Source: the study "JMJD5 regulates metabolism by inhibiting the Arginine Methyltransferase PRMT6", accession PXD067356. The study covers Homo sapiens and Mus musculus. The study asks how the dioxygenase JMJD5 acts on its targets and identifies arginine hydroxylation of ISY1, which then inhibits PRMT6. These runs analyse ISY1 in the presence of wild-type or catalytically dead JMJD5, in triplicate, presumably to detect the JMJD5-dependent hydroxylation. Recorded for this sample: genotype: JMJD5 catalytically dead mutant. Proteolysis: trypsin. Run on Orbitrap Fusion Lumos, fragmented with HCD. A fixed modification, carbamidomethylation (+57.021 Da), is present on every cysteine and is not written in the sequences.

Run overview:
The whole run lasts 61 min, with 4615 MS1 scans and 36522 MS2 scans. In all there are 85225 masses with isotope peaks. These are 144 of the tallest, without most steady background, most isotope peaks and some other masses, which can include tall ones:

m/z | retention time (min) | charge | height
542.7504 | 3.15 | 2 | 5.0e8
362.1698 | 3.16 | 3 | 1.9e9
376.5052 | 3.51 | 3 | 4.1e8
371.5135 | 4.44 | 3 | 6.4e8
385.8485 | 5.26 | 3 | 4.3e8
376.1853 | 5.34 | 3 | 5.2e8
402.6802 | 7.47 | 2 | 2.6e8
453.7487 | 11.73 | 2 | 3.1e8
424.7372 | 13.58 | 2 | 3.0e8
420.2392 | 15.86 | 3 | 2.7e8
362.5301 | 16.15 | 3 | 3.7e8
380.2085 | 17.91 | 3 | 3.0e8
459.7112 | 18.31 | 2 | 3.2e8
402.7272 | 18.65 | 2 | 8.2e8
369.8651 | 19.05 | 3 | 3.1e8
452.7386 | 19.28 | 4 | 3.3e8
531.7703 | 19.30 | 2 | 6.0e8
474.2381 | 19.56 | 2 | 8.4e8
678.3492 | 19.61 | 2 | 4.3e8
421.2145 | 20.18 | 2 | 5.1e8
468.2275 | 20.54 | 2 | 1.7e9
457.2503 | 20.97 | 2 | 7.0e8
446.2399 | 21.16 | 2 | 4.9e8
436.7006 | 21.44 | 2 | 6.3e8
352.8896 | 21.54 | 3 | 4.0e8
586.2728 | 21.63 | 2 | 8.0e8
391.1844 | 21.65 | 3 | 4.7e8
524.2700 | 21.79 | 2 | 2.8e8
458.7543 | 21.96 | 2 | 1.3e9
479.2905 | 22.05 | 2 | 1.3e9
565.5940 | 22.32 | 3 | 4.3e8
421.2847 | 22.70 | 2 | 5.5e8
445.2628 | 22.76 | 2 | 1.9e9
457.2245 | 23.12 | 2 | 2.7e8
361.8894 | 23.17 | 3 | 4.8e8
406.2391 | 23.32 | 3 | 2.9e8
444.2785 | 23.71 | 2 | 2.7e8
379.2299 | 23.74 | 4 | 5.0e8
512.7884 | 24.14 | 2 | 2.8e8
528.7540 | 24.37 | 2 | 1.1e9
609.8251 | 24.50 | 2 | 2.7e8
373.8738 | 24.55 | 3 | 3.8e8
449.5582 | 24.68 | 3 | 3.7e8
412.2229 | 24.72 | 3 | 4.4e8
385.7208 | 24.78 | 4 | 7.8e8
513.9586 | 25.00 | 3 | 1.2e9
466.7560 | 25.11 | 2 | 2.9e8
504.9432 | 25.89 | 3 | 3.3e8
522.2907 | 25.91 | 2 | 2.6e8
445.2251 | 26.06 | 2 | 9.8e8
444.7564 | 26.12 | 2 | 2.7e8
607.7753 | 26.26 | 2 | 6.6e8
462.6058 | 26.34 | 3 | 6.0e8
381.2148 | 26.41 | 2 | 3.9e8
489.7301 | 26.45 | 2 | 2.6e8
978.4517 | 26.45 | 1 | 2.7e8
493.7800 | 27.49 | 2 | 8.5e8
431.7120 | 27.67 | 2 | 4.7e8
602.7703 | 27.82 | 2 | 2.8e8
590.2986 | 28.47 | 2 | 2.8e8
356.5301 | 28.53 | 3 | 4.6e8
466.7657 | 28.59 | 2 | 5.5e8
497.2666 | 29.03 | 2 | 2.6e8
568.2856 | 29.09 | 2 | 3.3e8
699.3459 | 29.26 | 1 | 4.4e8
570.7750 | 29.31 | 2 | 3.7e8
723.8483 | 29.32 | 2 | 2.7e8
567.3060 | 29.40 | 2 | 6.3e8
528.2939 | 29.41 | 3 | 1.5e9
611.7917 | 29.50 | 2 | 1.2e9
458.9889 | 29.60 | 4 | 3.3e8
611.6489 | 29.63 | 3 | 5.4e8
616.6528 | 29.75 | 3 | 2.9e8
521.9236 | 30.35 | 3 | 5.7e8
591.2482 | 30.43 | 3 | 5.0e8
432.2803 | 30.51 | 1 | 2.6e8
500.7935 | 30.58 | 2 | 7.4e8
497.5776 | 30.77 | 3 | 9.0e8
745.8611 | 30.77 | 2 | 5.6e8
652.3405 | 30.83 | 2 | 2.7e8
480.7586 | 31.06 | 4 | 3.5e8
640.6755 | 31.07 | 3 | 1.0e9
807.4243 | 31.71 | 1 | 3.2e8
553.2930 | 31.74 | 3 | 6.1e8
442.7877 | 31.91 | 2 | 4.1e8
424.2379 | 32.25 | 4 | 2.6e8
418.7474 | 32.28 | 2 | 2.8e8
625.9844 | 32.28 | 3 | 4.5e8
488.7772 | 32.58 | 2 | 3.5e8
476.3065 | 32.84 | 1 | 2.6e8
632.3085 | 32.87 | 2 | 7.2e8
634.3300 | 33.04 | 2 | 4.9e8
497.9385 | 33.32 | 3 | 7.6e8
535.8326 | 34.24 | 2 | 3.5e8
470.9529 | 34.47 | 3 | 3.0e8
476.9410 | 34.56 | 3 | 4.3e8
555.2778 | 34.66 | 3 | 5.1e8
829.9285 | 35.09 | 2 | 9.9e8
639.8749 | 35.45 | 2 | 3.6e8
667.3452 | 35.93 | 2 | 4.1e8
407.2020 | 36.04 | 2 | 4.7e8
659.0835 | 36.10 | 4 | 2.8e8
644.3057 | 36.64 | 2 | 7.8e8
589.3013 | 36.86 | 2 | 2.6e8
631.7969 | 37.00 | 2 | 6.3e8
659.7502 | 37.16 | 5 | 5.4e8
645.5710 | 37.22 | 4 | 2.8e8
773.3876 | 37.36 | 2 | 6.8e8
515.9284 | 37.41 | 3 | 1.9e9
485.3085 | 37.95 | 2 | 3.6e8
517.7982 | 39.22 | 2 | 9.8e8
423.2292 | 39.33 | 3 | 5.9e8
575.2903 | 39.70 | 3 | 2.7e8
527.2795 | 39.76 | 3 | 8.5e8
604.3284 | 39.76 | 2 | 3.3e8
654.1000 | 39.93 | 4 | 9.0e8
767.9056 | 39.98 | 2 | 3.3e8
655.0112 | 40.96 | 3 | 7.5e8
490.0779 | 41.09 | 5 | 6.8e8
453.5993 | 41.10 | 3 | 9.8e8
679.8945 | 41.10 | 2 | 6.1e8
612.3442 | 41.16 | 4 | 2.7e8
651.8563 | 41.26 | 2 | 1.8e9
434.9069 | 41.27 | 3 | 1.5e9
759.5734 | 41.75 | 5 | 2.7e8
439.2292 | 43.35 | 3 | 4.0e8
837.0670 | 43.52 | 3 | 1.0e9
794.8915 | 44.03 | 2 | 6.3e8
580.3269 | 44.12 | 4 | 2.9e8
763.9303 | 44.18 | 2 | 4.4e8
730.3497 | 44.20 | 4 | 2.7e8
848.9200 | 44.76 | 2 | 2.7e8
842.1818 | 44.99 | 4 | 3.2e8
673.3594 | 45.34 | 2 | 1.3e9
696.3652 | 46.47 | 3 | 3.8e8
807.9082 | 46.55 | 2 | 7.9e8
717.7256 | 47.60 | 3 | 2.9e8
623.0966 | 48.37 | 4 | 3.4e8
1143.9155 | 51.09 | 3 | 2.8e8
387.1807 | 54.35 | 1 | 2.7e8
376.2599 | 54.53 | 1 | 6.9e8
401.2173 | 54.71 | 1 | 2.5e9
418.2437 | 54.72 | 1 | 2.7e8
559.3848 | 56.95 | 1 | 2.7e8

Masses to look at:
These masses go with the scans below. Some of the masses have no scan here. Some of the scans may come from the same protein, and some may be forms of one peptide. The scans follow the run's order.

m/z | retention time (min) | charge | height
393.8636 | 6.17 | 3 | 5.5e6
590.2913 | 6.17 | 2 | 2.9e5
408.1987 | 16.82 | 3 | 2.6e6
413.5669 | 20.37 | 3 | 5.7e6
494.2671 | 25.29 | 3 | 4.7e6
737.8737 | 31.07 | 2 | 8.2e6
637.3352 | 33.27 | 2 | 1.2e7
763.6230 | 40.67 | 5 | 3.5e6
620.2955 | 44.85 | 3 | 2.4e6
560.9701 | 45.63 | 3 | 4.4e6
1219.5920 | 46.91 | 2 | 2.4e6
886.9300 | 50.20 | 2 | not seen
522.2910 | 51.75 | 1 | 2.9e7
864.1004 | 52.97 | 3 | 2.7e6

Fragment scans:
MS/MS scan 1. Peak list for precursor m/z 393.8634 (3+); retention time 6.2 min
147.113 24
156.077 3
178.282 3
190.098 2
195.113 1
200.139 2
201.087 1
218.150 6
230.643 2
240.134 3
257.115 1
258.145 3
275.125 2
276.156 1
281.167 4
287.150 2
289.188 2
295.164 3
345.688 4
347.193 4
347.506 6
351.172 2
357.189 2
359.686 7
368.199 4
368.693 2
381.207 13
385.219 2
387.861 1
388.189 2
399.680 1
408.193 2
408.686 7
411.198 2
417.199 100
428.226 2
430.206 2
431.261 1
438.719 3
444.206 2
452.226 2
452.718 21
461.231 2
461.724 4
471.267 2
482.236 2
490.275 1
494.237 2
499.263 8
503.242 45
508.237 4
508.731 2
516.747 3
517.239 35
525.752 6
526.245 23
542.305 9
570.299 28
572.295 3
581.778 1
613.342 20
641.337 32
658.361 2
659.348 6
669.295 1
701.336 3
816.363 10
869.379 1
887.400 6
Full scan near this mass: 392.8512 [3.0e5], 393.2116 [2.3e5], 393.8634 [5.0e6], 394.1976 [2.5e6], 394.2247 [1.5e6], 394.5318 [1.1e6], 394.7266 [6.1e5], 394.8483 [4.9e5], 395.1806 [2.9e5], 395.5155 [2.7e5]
Matched peaks: y1 (147.11) | int AE (201.09) | b3^2 (230.64) | y2-H2O (258.15) | y2 (276.16) | b2-NH3 (287.15) | b4^2 (295.16) | y3 (347.19) | b5-NH3^2 (351.17) | b5^2 (359.69) | precursor-H2O^3 (387.86) | precursor-NH3^3 (388.19) | b6-H2O^2 (408.19) | b6-NH3^2 (408.69) | b6^2 (417.20) | y4-H2O (444.21) | b7^2 (452.72) | b8-H2O^2 (508.24) | b8^2 (517.24) | b4-NH3 (572.30) | b5-NH3 (701.34) | b6-NH3 (816.36) | b7-NH3 (887.40)
Top candidate: FRREEDAEK, probability 0.99
Source protein: Splicing factor U2AF 35 kDa subunit (U2AF1, Q01081)

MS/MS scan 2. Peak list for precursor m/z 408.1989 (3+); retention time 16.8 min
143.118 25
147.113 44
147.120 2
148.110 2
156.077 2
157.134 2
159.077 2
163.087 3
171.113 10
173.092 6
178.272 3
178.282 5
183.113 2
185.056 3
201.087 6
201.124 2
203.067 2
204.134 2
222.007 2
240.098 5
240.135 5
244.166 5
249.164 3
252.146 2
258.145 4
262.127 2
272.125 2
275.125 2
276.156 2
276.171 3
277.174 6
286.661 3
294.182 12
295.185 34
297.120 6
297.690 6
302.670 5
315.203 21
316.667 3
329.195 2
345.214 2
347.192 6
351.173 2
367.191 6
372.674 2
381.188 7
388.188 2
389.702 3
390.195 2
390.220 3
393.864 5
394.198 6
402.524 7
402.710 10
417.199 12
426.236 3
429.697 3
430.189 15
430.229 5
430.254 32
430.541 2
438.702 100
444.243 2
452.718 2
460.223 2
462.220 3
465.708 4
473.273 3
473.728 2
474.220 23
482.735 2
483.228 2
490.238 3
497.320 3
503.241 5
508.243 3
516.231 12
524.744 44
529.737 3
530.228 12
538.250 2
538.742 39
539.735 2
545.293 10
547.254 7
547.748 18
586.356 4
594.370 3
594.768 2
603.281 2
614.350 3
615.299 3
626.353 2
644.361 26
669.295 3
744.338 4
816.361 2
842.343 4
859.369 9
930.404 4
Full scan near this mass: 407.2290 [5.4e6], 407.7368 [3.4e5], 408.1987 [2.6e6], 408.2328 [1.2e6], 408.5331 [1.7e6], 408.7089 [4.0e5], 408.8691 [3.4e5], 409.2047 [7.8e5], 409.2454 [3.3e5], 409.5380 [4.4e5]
Matched peaks: no ion series assigned
Top candidate: unknown

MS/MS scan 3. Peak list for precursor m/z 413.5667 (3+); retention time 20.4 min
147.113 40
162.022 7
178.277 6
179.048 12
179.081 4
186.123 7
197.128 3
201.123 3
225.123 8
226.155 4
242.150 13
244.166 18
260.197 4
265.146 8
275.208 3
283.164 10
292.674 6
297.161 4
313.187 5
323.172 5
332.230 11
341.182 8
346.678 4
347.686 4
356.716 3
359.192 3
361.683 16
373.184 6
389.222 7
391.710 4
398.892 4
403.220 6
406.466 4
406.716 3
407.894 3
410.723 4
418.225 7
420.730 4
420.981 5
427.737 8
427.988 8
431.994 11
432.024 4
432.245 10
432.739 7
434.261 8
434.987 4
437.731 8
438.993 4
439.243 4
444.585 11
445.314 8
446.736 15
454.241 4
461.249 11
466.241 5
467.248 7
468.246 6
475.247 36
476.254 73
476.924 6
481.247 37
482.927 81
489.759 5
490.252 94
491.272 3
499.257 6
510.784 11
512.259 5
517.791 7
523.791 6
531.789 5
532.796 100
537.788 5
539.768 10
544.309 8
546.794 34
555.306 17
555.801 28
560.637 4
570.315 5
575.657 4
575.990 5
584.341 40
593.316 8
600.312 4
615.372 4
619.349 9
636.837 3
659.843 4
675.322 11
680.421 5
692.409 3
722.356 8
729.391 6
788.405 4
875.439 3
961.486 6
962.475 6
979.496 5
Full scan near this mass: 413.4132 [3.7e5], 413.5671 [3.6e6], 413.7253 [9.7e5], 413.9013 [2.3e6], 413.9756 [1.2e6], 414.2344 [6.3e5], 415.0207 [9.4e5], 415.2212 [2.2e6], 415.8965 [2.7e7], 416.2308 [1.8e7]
Matched peaks: y1 (147.11) | y2 (260.20) | b4^2 (265.15) | b5^2 (346.68) | b3 (373.18) | b6^2 (403.22) | precursor-NH3^3 (407.89) | y4 (434.26) | b7-H2O^2 (437.73) | b7^2 (446.74) | b8-H2O^2 (481.25) | b8^2 (490.25) | y8^2 (491.27) | b4-NH3 (512.26) | b9-H2O^2 (537.79) | b9^2 (546.79) | b5-NH3 (675.32) | b6-NH3 (788.41) | b7-NH3 (875.44) | b8-H2O (961.49) | b8-NH3 (962.48) | b8 (979.50)
Top candidate: TRDRYISSLK, probability 0.99
Source protein: Centrosomal protein of 85 kDa-like (CEP85L, Q5SZL2)

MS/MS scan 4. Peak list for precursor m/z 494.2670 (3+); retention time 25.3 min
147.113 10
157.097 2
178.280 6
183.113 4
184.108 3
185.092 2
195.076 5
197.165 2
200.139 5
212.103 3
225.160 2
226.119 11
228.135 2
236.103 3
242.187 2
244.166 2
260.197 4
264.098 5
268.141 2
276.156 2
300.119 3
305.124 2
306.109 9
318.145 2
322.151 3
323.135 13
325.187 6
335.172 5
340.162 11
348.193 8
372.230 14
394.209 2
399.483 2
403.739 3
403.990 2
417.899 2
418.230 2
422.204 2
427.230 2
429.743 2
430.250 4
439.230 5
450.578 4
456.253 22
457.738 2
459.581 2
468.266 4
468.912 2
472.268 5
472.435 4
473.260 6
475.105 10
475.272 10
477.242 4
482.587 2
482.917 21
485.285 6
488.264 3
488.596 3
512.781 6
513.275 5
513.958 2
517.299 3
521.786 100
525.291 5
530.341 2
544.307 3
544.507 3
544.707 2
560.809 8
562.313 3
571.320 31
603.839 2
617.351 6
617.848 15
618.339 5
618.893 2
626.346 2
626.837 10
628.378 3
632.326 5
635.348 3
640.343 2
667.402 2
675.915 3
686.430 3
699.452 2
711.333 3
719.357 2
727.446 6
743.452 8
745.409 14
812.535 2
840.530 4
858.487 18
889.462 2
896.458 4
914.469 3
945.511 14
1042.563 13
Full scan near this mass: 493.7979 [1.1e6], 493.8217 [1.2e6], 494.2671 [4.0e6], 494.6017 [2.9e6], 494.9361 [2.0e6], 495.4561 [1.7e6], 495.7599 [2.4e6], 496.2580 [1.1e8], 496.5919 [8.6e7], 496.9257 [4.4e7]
Matched peaks: y1 (147.11) | int GV (157.10) | a2 (184.11) | int PS (185.09) | b2-NH3 (195.08) | int QV-CO (200.14) | b2 (212.10) | int PQ (226.12) | int QV (228.14) | int PSD (300.12) | b3-H2O (322.15) | b3-NH3 (323.14) | int PQV (325.19) | b3 (340.16) | y7^2 (372.23) | b4-NH3 (422.20) | y8^2 (429.74) | b4 (439.23) | y13^3 (456.25) | y9^2 (473.26) | precursor-H2O^3 (488.26) | precursor-NH3^3 (488.60) | y10-H2O^2 (512.78) | y10-NH3^2 (513.28) | y10^2 (521.79) | y4 (530.34) | y11-H2O^2 (562.31) | y11^2 (571.32) | y12-H2O^2 (626.35) | y12-NH3^2 (626.84) | y12^2 (635.35) | y6 (686.43) | y7 (743.45) | y8 (858.49) | y9 (945.51) | y10 (1042.56)
Top candidate: NPQVPSDGGVRLNK, probability 0.99
Source protein: Zinc finger transcription factor Trps1 (TRPS1, Q9UHF7)

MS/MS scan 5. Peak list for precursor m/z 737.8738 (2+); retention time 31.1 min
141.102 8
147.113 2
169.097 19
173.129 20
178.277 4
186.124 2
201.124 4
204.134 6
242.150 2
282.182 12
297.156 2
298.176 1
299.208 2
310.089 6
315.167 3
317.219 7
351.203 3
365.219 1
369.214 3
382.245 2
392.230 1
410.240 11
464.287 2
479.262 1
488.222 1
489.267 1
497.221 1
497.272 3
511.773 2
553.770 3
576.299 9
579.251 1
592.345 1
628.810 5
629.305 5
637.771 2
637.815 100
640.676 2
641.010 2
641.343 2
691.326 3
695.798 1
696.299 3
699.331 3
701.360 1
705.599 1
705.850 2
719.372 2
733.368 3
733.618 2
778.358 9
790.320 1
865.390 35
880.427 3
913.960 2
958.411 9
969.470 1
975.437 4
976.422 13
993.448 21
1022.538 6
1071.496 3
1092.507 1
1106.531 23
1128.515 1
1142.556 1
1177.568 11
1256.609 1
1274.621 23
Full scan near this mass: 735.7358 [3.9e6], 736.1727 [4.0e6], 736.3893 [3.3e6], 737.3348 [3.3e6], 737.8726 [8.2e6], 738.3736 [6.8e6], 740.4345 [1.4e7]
Matched peaks: int PA-CO (141.10) | y1 (147.11) | int PA (169.10) | a2 (173.13) | y2-H2O (186.12) | b2 (201.12) | y2 (204.13) | int LQ (242.15) | int IPA (282.18) | b3 (298.18) | y3-H2O (299.21) | y3 (317.22) | b4-H2O (351.20) | b4 (369.21) | int PALQ (410.24) | b5-H2O (464.29) | y10-H2O^2 (488.22) | y5 (489.27) | int PALQS (497.27) | y11^2 (553.77) | y6 (576.30) | b6-H2O (592.35) | y13-H2O^2 (628.81) | y13-NH3^2 (629.31) | y13^2 (637.82) | y7 (691.33) | y8 (778.36) | y9 (865.39) | y10-H2O (975.44) | y10-NH3 (976.42) | y10 (993.45) | y11 (1106.53) | y12 (1177.57) | y13-H2O (1256.61) | y13 (1274.62)
Top candidate: SIPALQSSDSGDLGK, probability 0.99
Source protein: Zinc finger transcription factor Trps1 (TRPS1, Q9UHF7)

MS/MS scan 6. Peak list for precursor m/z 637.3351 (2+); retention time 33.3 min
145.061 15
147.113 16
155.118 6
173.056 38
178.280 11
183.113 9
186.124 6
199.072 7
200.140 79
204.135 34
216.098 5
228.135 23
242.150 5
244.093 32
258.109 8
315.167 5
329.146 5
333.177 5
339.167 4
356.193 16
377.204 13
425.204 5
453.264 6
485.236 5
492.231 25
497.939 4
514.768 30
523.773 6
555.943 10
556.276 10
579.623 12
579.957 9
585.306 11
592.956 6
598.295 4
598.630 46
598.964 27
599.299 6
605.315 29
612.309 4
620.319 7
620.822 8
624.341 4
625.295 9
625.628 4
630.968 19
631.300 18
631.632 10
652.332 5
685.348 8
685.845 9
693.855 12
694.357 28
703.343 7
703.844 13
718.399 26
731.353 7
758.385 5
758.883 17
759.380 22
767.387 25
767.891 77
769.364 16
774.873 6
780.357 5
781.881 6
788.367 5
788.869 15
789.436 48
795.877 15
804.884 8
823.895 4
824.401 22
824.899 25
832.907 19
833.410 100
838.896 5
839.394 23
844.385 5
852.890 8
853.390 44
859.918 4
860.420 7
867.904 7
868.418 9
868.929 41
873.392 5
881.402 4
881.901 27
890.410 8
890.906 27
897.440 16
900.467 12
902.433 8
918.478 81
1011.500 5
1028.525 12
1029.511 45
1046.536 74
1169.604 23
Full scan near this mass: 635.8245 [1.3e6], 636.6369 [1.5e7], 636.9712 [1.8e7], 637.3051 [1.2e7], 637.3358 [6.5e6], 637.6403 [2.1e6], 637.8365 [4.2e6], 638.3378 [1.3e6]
Matched peaks: y1 (147.11) | a2 (200.14) | b2 (228.14) | int QEA (329.15) | b3-NH3 (339.17) | b3 (356.19) | y3 (377.20) | b4 (485.24) | y4 (492.23) | y9-H2O^2 (514.77) | y9^2 (523.77) | b5 (556.28) | y5 (605.32) | b6-NH3 (652.33) | y6 (718.40) | y7 (789.44) | y8-H2O (900.47) | y8 (918.48) | y9-H2O (1028.53) | y9-NH3 (1029.51) | y9 (1046.54)
Top candidate: NLQEALIDTEK, probability 0.99
Source protein: Centrosomal protein of 85 kDa-like (CEP85L, Q5SZL2)

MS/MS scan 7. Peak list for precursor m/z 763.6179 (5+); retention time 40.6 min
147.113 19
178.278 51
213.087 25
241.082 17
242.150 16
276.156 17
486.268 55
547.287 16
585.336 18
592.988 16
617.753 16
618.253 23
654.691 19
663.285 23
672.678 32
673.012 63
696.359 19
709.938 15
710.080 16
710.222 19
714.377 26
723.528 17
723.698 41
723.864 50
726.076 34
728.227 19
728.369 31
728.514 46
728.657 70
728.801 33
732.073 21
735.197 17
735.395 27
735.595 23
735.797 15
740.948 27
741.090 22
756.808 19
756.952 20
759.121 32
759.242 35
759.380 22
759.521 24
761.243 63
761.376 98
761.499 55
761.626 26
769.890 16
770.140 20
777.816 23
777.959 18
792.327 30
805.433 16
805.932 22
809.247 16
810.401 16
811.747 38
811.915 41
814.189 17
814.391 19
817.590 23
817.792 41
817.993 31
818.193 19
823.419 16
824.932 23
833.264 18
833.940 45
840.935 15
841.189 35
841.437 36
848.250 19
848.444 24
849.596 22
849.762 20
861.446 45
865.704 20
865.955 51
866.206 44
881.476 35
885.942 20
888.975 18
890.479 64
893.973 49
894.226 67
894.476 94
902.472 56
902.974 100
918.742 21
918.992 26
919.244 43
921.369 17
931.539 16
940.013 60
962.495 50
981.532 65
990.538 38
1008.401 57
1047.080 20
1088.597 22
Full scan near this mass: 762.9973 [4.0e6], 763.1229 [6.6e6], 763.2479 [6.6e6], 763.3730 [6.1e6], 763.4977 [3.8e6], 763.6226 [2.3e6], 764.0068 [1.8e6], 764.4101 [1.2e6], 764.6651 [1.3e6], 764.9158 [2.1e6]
Matched peaks: no ion series assigned
Top candidate: unassigned
A peptide near this m/z would explain some peaks: KLQHVPGTQPHLDQSIVTITFEVPGNAK (4+, m/z 764.41): y1 (147.11) | y5 (486.27) | y6 (585.34) | y7 (714.38) | y8 (861.45) | y9 (962.50)

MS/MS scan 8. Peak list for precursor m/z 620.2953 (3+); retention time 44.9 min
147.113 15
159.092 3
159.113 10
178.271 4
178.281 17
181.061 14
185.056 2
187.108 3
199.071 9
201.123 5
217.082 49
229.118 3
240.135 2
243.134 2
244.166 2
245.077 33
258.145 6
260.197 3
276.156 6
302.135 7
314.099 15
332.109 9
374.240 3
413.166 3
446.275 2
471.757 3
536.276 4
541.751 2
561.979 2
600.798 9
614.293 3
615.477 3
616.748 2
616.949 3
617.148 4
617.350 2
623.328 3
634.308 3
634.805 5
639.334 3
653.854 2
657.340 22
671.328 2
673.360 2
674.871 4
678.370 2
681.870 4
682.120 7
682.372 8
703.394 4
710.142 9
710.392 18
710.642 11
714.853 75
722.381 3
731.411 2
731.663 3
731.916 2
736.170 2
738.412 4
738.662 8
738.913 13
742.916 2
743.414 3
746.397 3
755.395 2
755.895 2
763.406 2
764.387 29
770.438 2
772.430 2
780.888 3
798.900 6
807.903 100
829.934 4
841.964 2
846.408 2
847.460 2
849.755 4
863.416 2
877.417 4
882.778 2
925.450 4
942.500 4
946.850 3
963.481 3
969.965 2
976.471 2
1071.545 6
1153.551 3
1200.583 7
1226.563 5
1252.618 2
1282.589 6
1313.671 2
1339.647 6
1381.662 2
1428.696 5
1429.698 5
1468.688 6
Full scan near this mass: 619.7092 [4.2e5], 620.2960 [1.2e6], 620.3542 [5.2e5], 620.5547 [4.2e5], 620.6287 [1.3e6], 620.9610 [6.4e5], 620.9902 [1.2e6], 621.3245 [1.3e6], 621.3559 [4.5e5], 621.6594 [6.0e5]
Matched peaks: y1 (147.11) | int SV-CO (159.11) | int SV (187.11) | int DL-CO (201.12) | a2 (217.08) | int DL (229.12) | int LE (243.13) | b2 (245.08) | y2-H2O (258.15) | y2 (276.16) | int SVD (302.14) | b3-H2O (314.10) | b3 (332.11) | b4-H2O (413.17) | y7^2 (471.76) | y8^2 (536.28) | y9^2 (600.80) | precursor-H2O^3 (614.29) | y5 (639.33) | y10^2 (657.34) | y11^2 (714.85) | y12^2 (764.39) | y13-H2O^2 (798.90) | y13^2 (807.90) | y14-H2O^2 (863.42) | y7 (942.50) | y8 (1071.55) | y9 (1200.58) | y10 (1313.67) | y11 (1428.70) | y11 M+1 (1429.70)
Top candidate: DESVDLEEFRSYLEK, probability 0.99
Source protein: Microprocessor complex subunit DGCR8 (DGCR8, Q8WYQ5)

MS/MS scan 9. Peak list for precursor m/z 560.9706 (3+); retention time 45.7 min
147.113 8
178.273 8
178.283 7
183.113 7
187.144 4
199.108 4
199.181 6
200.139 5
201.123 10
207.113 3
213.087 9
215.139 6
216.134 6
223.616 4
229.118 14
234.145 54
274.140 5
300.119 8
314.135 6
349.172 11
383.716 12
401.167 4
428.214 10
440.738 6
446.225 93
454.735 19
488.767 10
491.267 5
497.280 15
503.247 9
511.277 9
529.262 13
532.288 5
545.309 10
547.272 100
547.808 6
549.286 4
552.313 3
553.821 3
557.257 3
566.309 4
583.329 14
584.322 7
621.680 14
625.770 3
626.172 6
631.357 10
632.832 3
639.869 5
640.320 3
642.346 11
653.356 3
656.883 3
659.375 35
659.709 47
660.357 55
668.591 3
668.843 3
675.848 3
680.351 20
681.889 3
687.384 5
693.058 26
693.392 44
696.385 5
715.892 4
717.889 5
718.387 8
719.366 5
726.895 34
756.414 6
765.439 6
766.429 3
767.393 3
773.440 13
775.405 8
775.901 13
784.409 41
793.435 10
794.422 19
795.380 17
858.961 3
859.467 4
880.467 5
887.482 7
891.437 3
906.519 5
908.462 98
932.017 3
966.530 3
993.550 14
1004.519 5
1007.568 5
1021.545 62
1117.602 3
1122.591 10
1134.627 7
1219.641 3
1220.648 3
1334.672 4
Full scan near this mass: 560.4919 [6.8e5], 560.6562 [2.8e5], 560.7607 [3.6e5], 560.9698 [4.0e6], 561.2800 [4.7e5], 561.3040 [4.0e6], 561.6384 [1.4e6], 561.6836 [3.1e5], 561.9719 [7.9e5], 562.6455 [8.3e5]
Matched peaks: y1 (147.11) | int LT-CO (187.14) | int TP (199.11) | a2 (201.12) | int PD (213.09) | int LT (215.14) | y2-H2O (216.13) | y4^2 (223.62) | b2 (229.12) | y2 (234.15) | y5^2 (274.14) | int PDS (300.12) | int TPD (314.14) | y3 (349.17) | int TPDS (401.17) | y4-H2O (428.21) | y4 (446.23) | b7^2 (454.74) | b8^2 (511.28) | y5-H2O (529.26) | b4 (532.29) | y5 (547.27) | y10-H2O^2 (566.31) | b5 (631.36) | y6-H2O (642.35) | y11^2 (653.36) | y6 (660.36) | y12-H2O^2 (717.89) | y12-NH3^2 (718.39) | y12^2 (726.90) | y7-NH3 (756.41) | a6 (766.43) | y7 (773.44) | y13-H2O^2 (775.41) | y13-NH3^2 (775.90) | y13^2 (784.41) | b6 (794.42) | a7 (880.47) | y8 (887.48) | b7-NH3 (891.44) | b7 (908.46) | a8 (993.55) | b8-NH3 (1004.52) | b8 (1021.55) | b9-NH3 (1117.60) | b9 (1134.63)
Top candidate: IDFRVYNLLTPDSK, probability 0.99
Source protein: Zinc finger transcription factor Trps1 (TRPS1, Q9UHF7)

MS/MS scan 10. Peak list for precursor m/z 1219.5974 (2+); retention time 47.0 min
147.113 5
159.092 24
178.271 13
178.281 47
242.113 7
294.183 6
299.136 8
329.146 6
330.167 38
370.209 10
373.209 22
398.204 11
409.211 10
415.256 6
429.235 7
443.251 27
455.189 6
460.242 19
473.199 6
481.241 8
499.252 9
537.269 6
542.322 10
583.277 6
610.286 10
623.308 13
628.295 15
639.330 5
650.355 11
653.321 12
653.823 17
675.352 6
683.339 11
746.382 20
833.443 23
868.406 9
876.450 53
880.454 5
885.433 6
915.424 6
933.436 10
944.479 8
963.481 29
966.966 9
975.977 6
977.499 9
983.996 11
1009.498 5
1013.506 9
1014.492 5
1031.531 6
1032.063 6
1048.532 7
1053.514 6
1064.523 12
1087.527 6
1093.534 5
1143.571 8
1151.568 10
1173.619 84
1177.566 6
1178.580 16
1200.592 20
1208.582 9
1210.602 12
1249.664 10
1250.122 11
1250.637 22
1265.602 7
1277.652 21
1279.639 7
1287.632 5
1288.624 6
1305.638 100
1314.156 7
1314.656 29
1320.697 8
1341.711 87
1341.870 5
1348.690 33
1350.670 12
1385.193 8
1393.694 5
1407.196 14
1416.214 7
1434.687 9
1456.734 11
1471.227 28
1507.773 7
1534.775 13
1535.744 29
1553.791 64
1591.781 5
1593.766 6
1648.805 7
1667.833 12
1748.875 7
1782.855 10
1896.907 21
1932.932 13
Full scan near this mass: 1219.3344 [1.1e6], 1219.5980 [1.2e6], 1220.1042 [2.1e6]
Matched peaks: y1 (147.11) | y2 (294.18) | int VND (329.15) | b3 (330.17) | y3 (409.21) | a4 (415.26) | b4 (443.25) | y4 (537.27) | b5 (542.32) | int PELQD (583.28) | y5 (650.36) | b8-NH3 (868.41) | y7 (876.45) | b8 (885.43) | y8 (963.48) | y10 (1173.62) | precursor-H2O^2 (1210.60) | b12 (1265.60) | y12 (1341.71) | y13 (1456.73) | y14 (1553.79) | y15 (1667.83) | y16 (1782.86) | y17 (1896.91)
Top candidate: TDLLVNDNPDPAPLSPELQDFK, probability 0.90
Source protein: Zinc finger transcription factor Trps1 (TRPS1, Q9UHF7)

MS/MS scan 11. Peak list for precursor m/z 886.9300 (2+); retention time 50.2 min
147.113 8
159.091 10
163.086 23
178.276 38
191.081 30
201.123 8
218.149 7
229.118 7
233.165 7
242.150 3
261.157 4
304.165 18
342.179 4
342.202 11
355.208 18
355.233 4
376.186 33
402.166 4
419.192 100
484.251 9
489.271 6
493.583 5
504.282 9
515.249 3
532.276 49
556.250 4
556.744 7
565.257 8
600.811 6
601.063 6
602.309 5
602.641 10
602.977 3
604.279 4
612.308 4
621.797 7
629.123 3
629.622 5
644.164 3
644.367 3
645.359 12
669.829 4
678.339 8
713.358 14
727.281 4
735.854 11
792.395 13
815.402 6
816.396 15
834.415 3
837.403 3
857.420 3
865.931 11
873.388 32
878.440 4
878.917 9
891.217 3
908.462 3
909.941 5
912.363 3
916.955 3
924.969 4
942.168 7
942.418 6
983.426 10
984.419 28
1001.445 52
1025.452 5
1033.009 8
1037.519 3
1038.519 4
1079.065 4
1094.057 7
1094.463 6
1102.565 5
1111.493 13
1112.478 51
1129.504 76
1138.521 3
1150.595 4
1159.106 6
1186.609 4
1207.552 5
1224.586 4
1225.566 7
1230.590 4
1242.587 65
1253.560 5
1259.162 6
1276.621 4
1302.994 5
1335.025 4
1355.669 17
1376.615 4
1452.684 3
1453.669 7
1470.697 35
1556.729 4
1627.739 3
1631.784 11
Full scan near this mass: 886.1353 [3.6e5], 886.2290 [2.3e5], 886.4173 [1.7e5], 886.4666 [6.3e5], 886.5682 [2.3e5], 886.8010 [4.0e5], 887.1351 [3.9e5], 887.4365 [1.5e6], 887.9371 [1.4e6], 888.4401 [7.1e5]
Matched peaks: no ion series assigned
Top candidate: no peptide assigned

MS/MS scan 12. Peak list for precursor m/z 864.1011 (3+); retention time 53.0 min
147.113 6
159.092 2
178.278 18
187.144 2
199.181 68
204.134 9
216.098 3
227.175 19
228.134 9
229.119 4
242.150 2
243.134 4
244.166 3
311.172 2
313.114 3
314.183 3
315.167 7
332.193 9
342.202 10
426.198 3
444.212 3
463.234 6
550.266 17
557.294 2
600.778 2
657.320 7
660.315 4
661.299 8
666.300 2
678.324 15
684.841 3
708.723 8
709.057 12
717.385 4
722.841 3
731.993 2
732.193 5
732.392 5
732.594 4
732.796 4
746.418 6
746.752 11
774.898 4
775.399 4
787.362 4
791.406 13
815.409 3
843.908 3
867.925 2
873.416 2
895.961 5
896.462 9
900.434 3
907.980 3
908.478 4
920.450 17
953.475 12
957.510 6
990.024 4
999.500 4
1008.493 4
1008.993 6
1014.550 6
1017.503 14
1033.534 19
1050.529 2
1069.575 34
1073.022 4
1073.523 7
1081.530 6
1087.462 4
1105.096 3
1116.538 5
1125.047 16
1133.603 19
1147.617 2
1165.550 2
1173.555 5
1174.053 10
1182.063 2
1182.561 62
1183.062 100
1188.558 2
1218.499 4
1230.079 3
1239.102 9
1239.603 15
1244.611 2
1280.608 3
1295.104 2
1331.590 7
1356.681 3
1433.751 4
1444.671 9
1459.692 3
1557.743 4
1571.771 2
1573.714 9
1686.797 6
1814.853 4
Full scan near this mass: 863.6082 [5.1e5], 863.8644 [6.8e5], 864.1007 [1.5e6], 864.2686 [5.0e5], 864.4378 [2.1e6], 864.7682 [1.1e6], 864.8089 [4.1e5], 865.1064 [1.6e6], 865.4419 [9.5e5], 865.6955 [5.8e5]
Matched peaks: y1 (147.11) | a2 (199.18) | y2 (204.13) | int SQ (216.10) | b2 (227.18) | int ID (229.12) | int IQ (242.15) | int EI (243.13) | y3-H2O (314.18) | y3-NH3 (315.17) | y3 (332.19) | b3 (342.20) | int IDSQ (444.21) | y4 (463.23) | y5 (550.27) | b5 (557.29) | b11^2 (657.32) | y6-H2O (660.32) | y6-NH3 (661.30) | y6 (678.32) | y12^2 (717.39) | b12^2 (722.84) | y13^2 (774.90) | y13^2 M+1 (775.40) | y7 (791.41) | y15^2 (895.96) | y15^2 M+1 (896.46) | y8 (920.45) | y16^2 (953.48) | y17-H2O^2 (1008.49) | y17-NH3^2 (1008.99) | y17^2 (1017.50) | y9 (1033.53) | y18-NH3^2 (1073.02) | y18-NH3^2 M+1 (1073.52) | y18^2 (1081.53) | y19-NH3^2 (1116.54) | y19^2 (1125.05) | y20-H2O^2 (1173.56) | y20-NH3^2 (1174.05) | y20^2 (1182.56) | y20^2 M+1 (1183.06) | y21^2 (1239.10) | y21^2 M+1 (1239.60) | y12 (1433.75) | b12 (1444.67)
Top candidate: IIDSQQDEIDRMILEIQSMQGK, probability 0.99
Source protein: Centrosomal protein of 85 kDa-like (CEP85L, Q5SZL2)

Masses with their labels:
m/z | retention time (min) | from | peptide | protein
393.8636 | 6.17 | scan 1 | FRREEDAEK | U2AF1
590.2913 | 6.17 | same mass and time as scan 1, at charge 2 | FRREEDAEK | U2AF1
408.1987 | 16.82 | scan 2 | unknown | -
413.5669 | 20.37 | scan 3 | TRDRYISSLK | CEP85L
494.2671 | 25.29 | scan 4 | NPQVPSDGGVRLNK | TRPS1
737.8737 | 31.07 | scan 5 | SIPALQSSDSGDLGK | TRPS1
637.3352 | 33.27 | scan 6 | NLQEALIDTEK | CEP85L
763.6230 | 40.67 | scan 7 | unknown | -
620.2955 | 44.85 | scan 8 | DESVDLEEFRSYLEK | DGCR8
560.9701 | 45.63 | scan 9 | IDFRVYNLLTPDSK | TRPS1
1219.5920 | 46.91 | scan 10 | TDLLVNDNPDPAPLSPELQDFK | TRPS1
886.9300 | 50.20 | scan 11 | unknown | -
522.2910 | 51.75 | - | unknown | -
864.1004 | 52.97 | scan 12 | IIDSQQDEIDRMILEIQSMQGK | CEP85L

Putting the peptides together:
- Scans 3, 6 and 12: 3 peptides of Centrosomal protein of 85 kDa-like (CEP85L, Q5SZL2). These scans cover residues 482-491, 540-550 and 622-643 of its 805 residues.
- Scans 4, 5, 9 and 10: 4 peptides of Zinc finger transcription factor Trps1 (TRPS1, Q9UHF7). These scans cover residues 186-199, 202-223, 382-396 and 742-755 of its 1281 residues.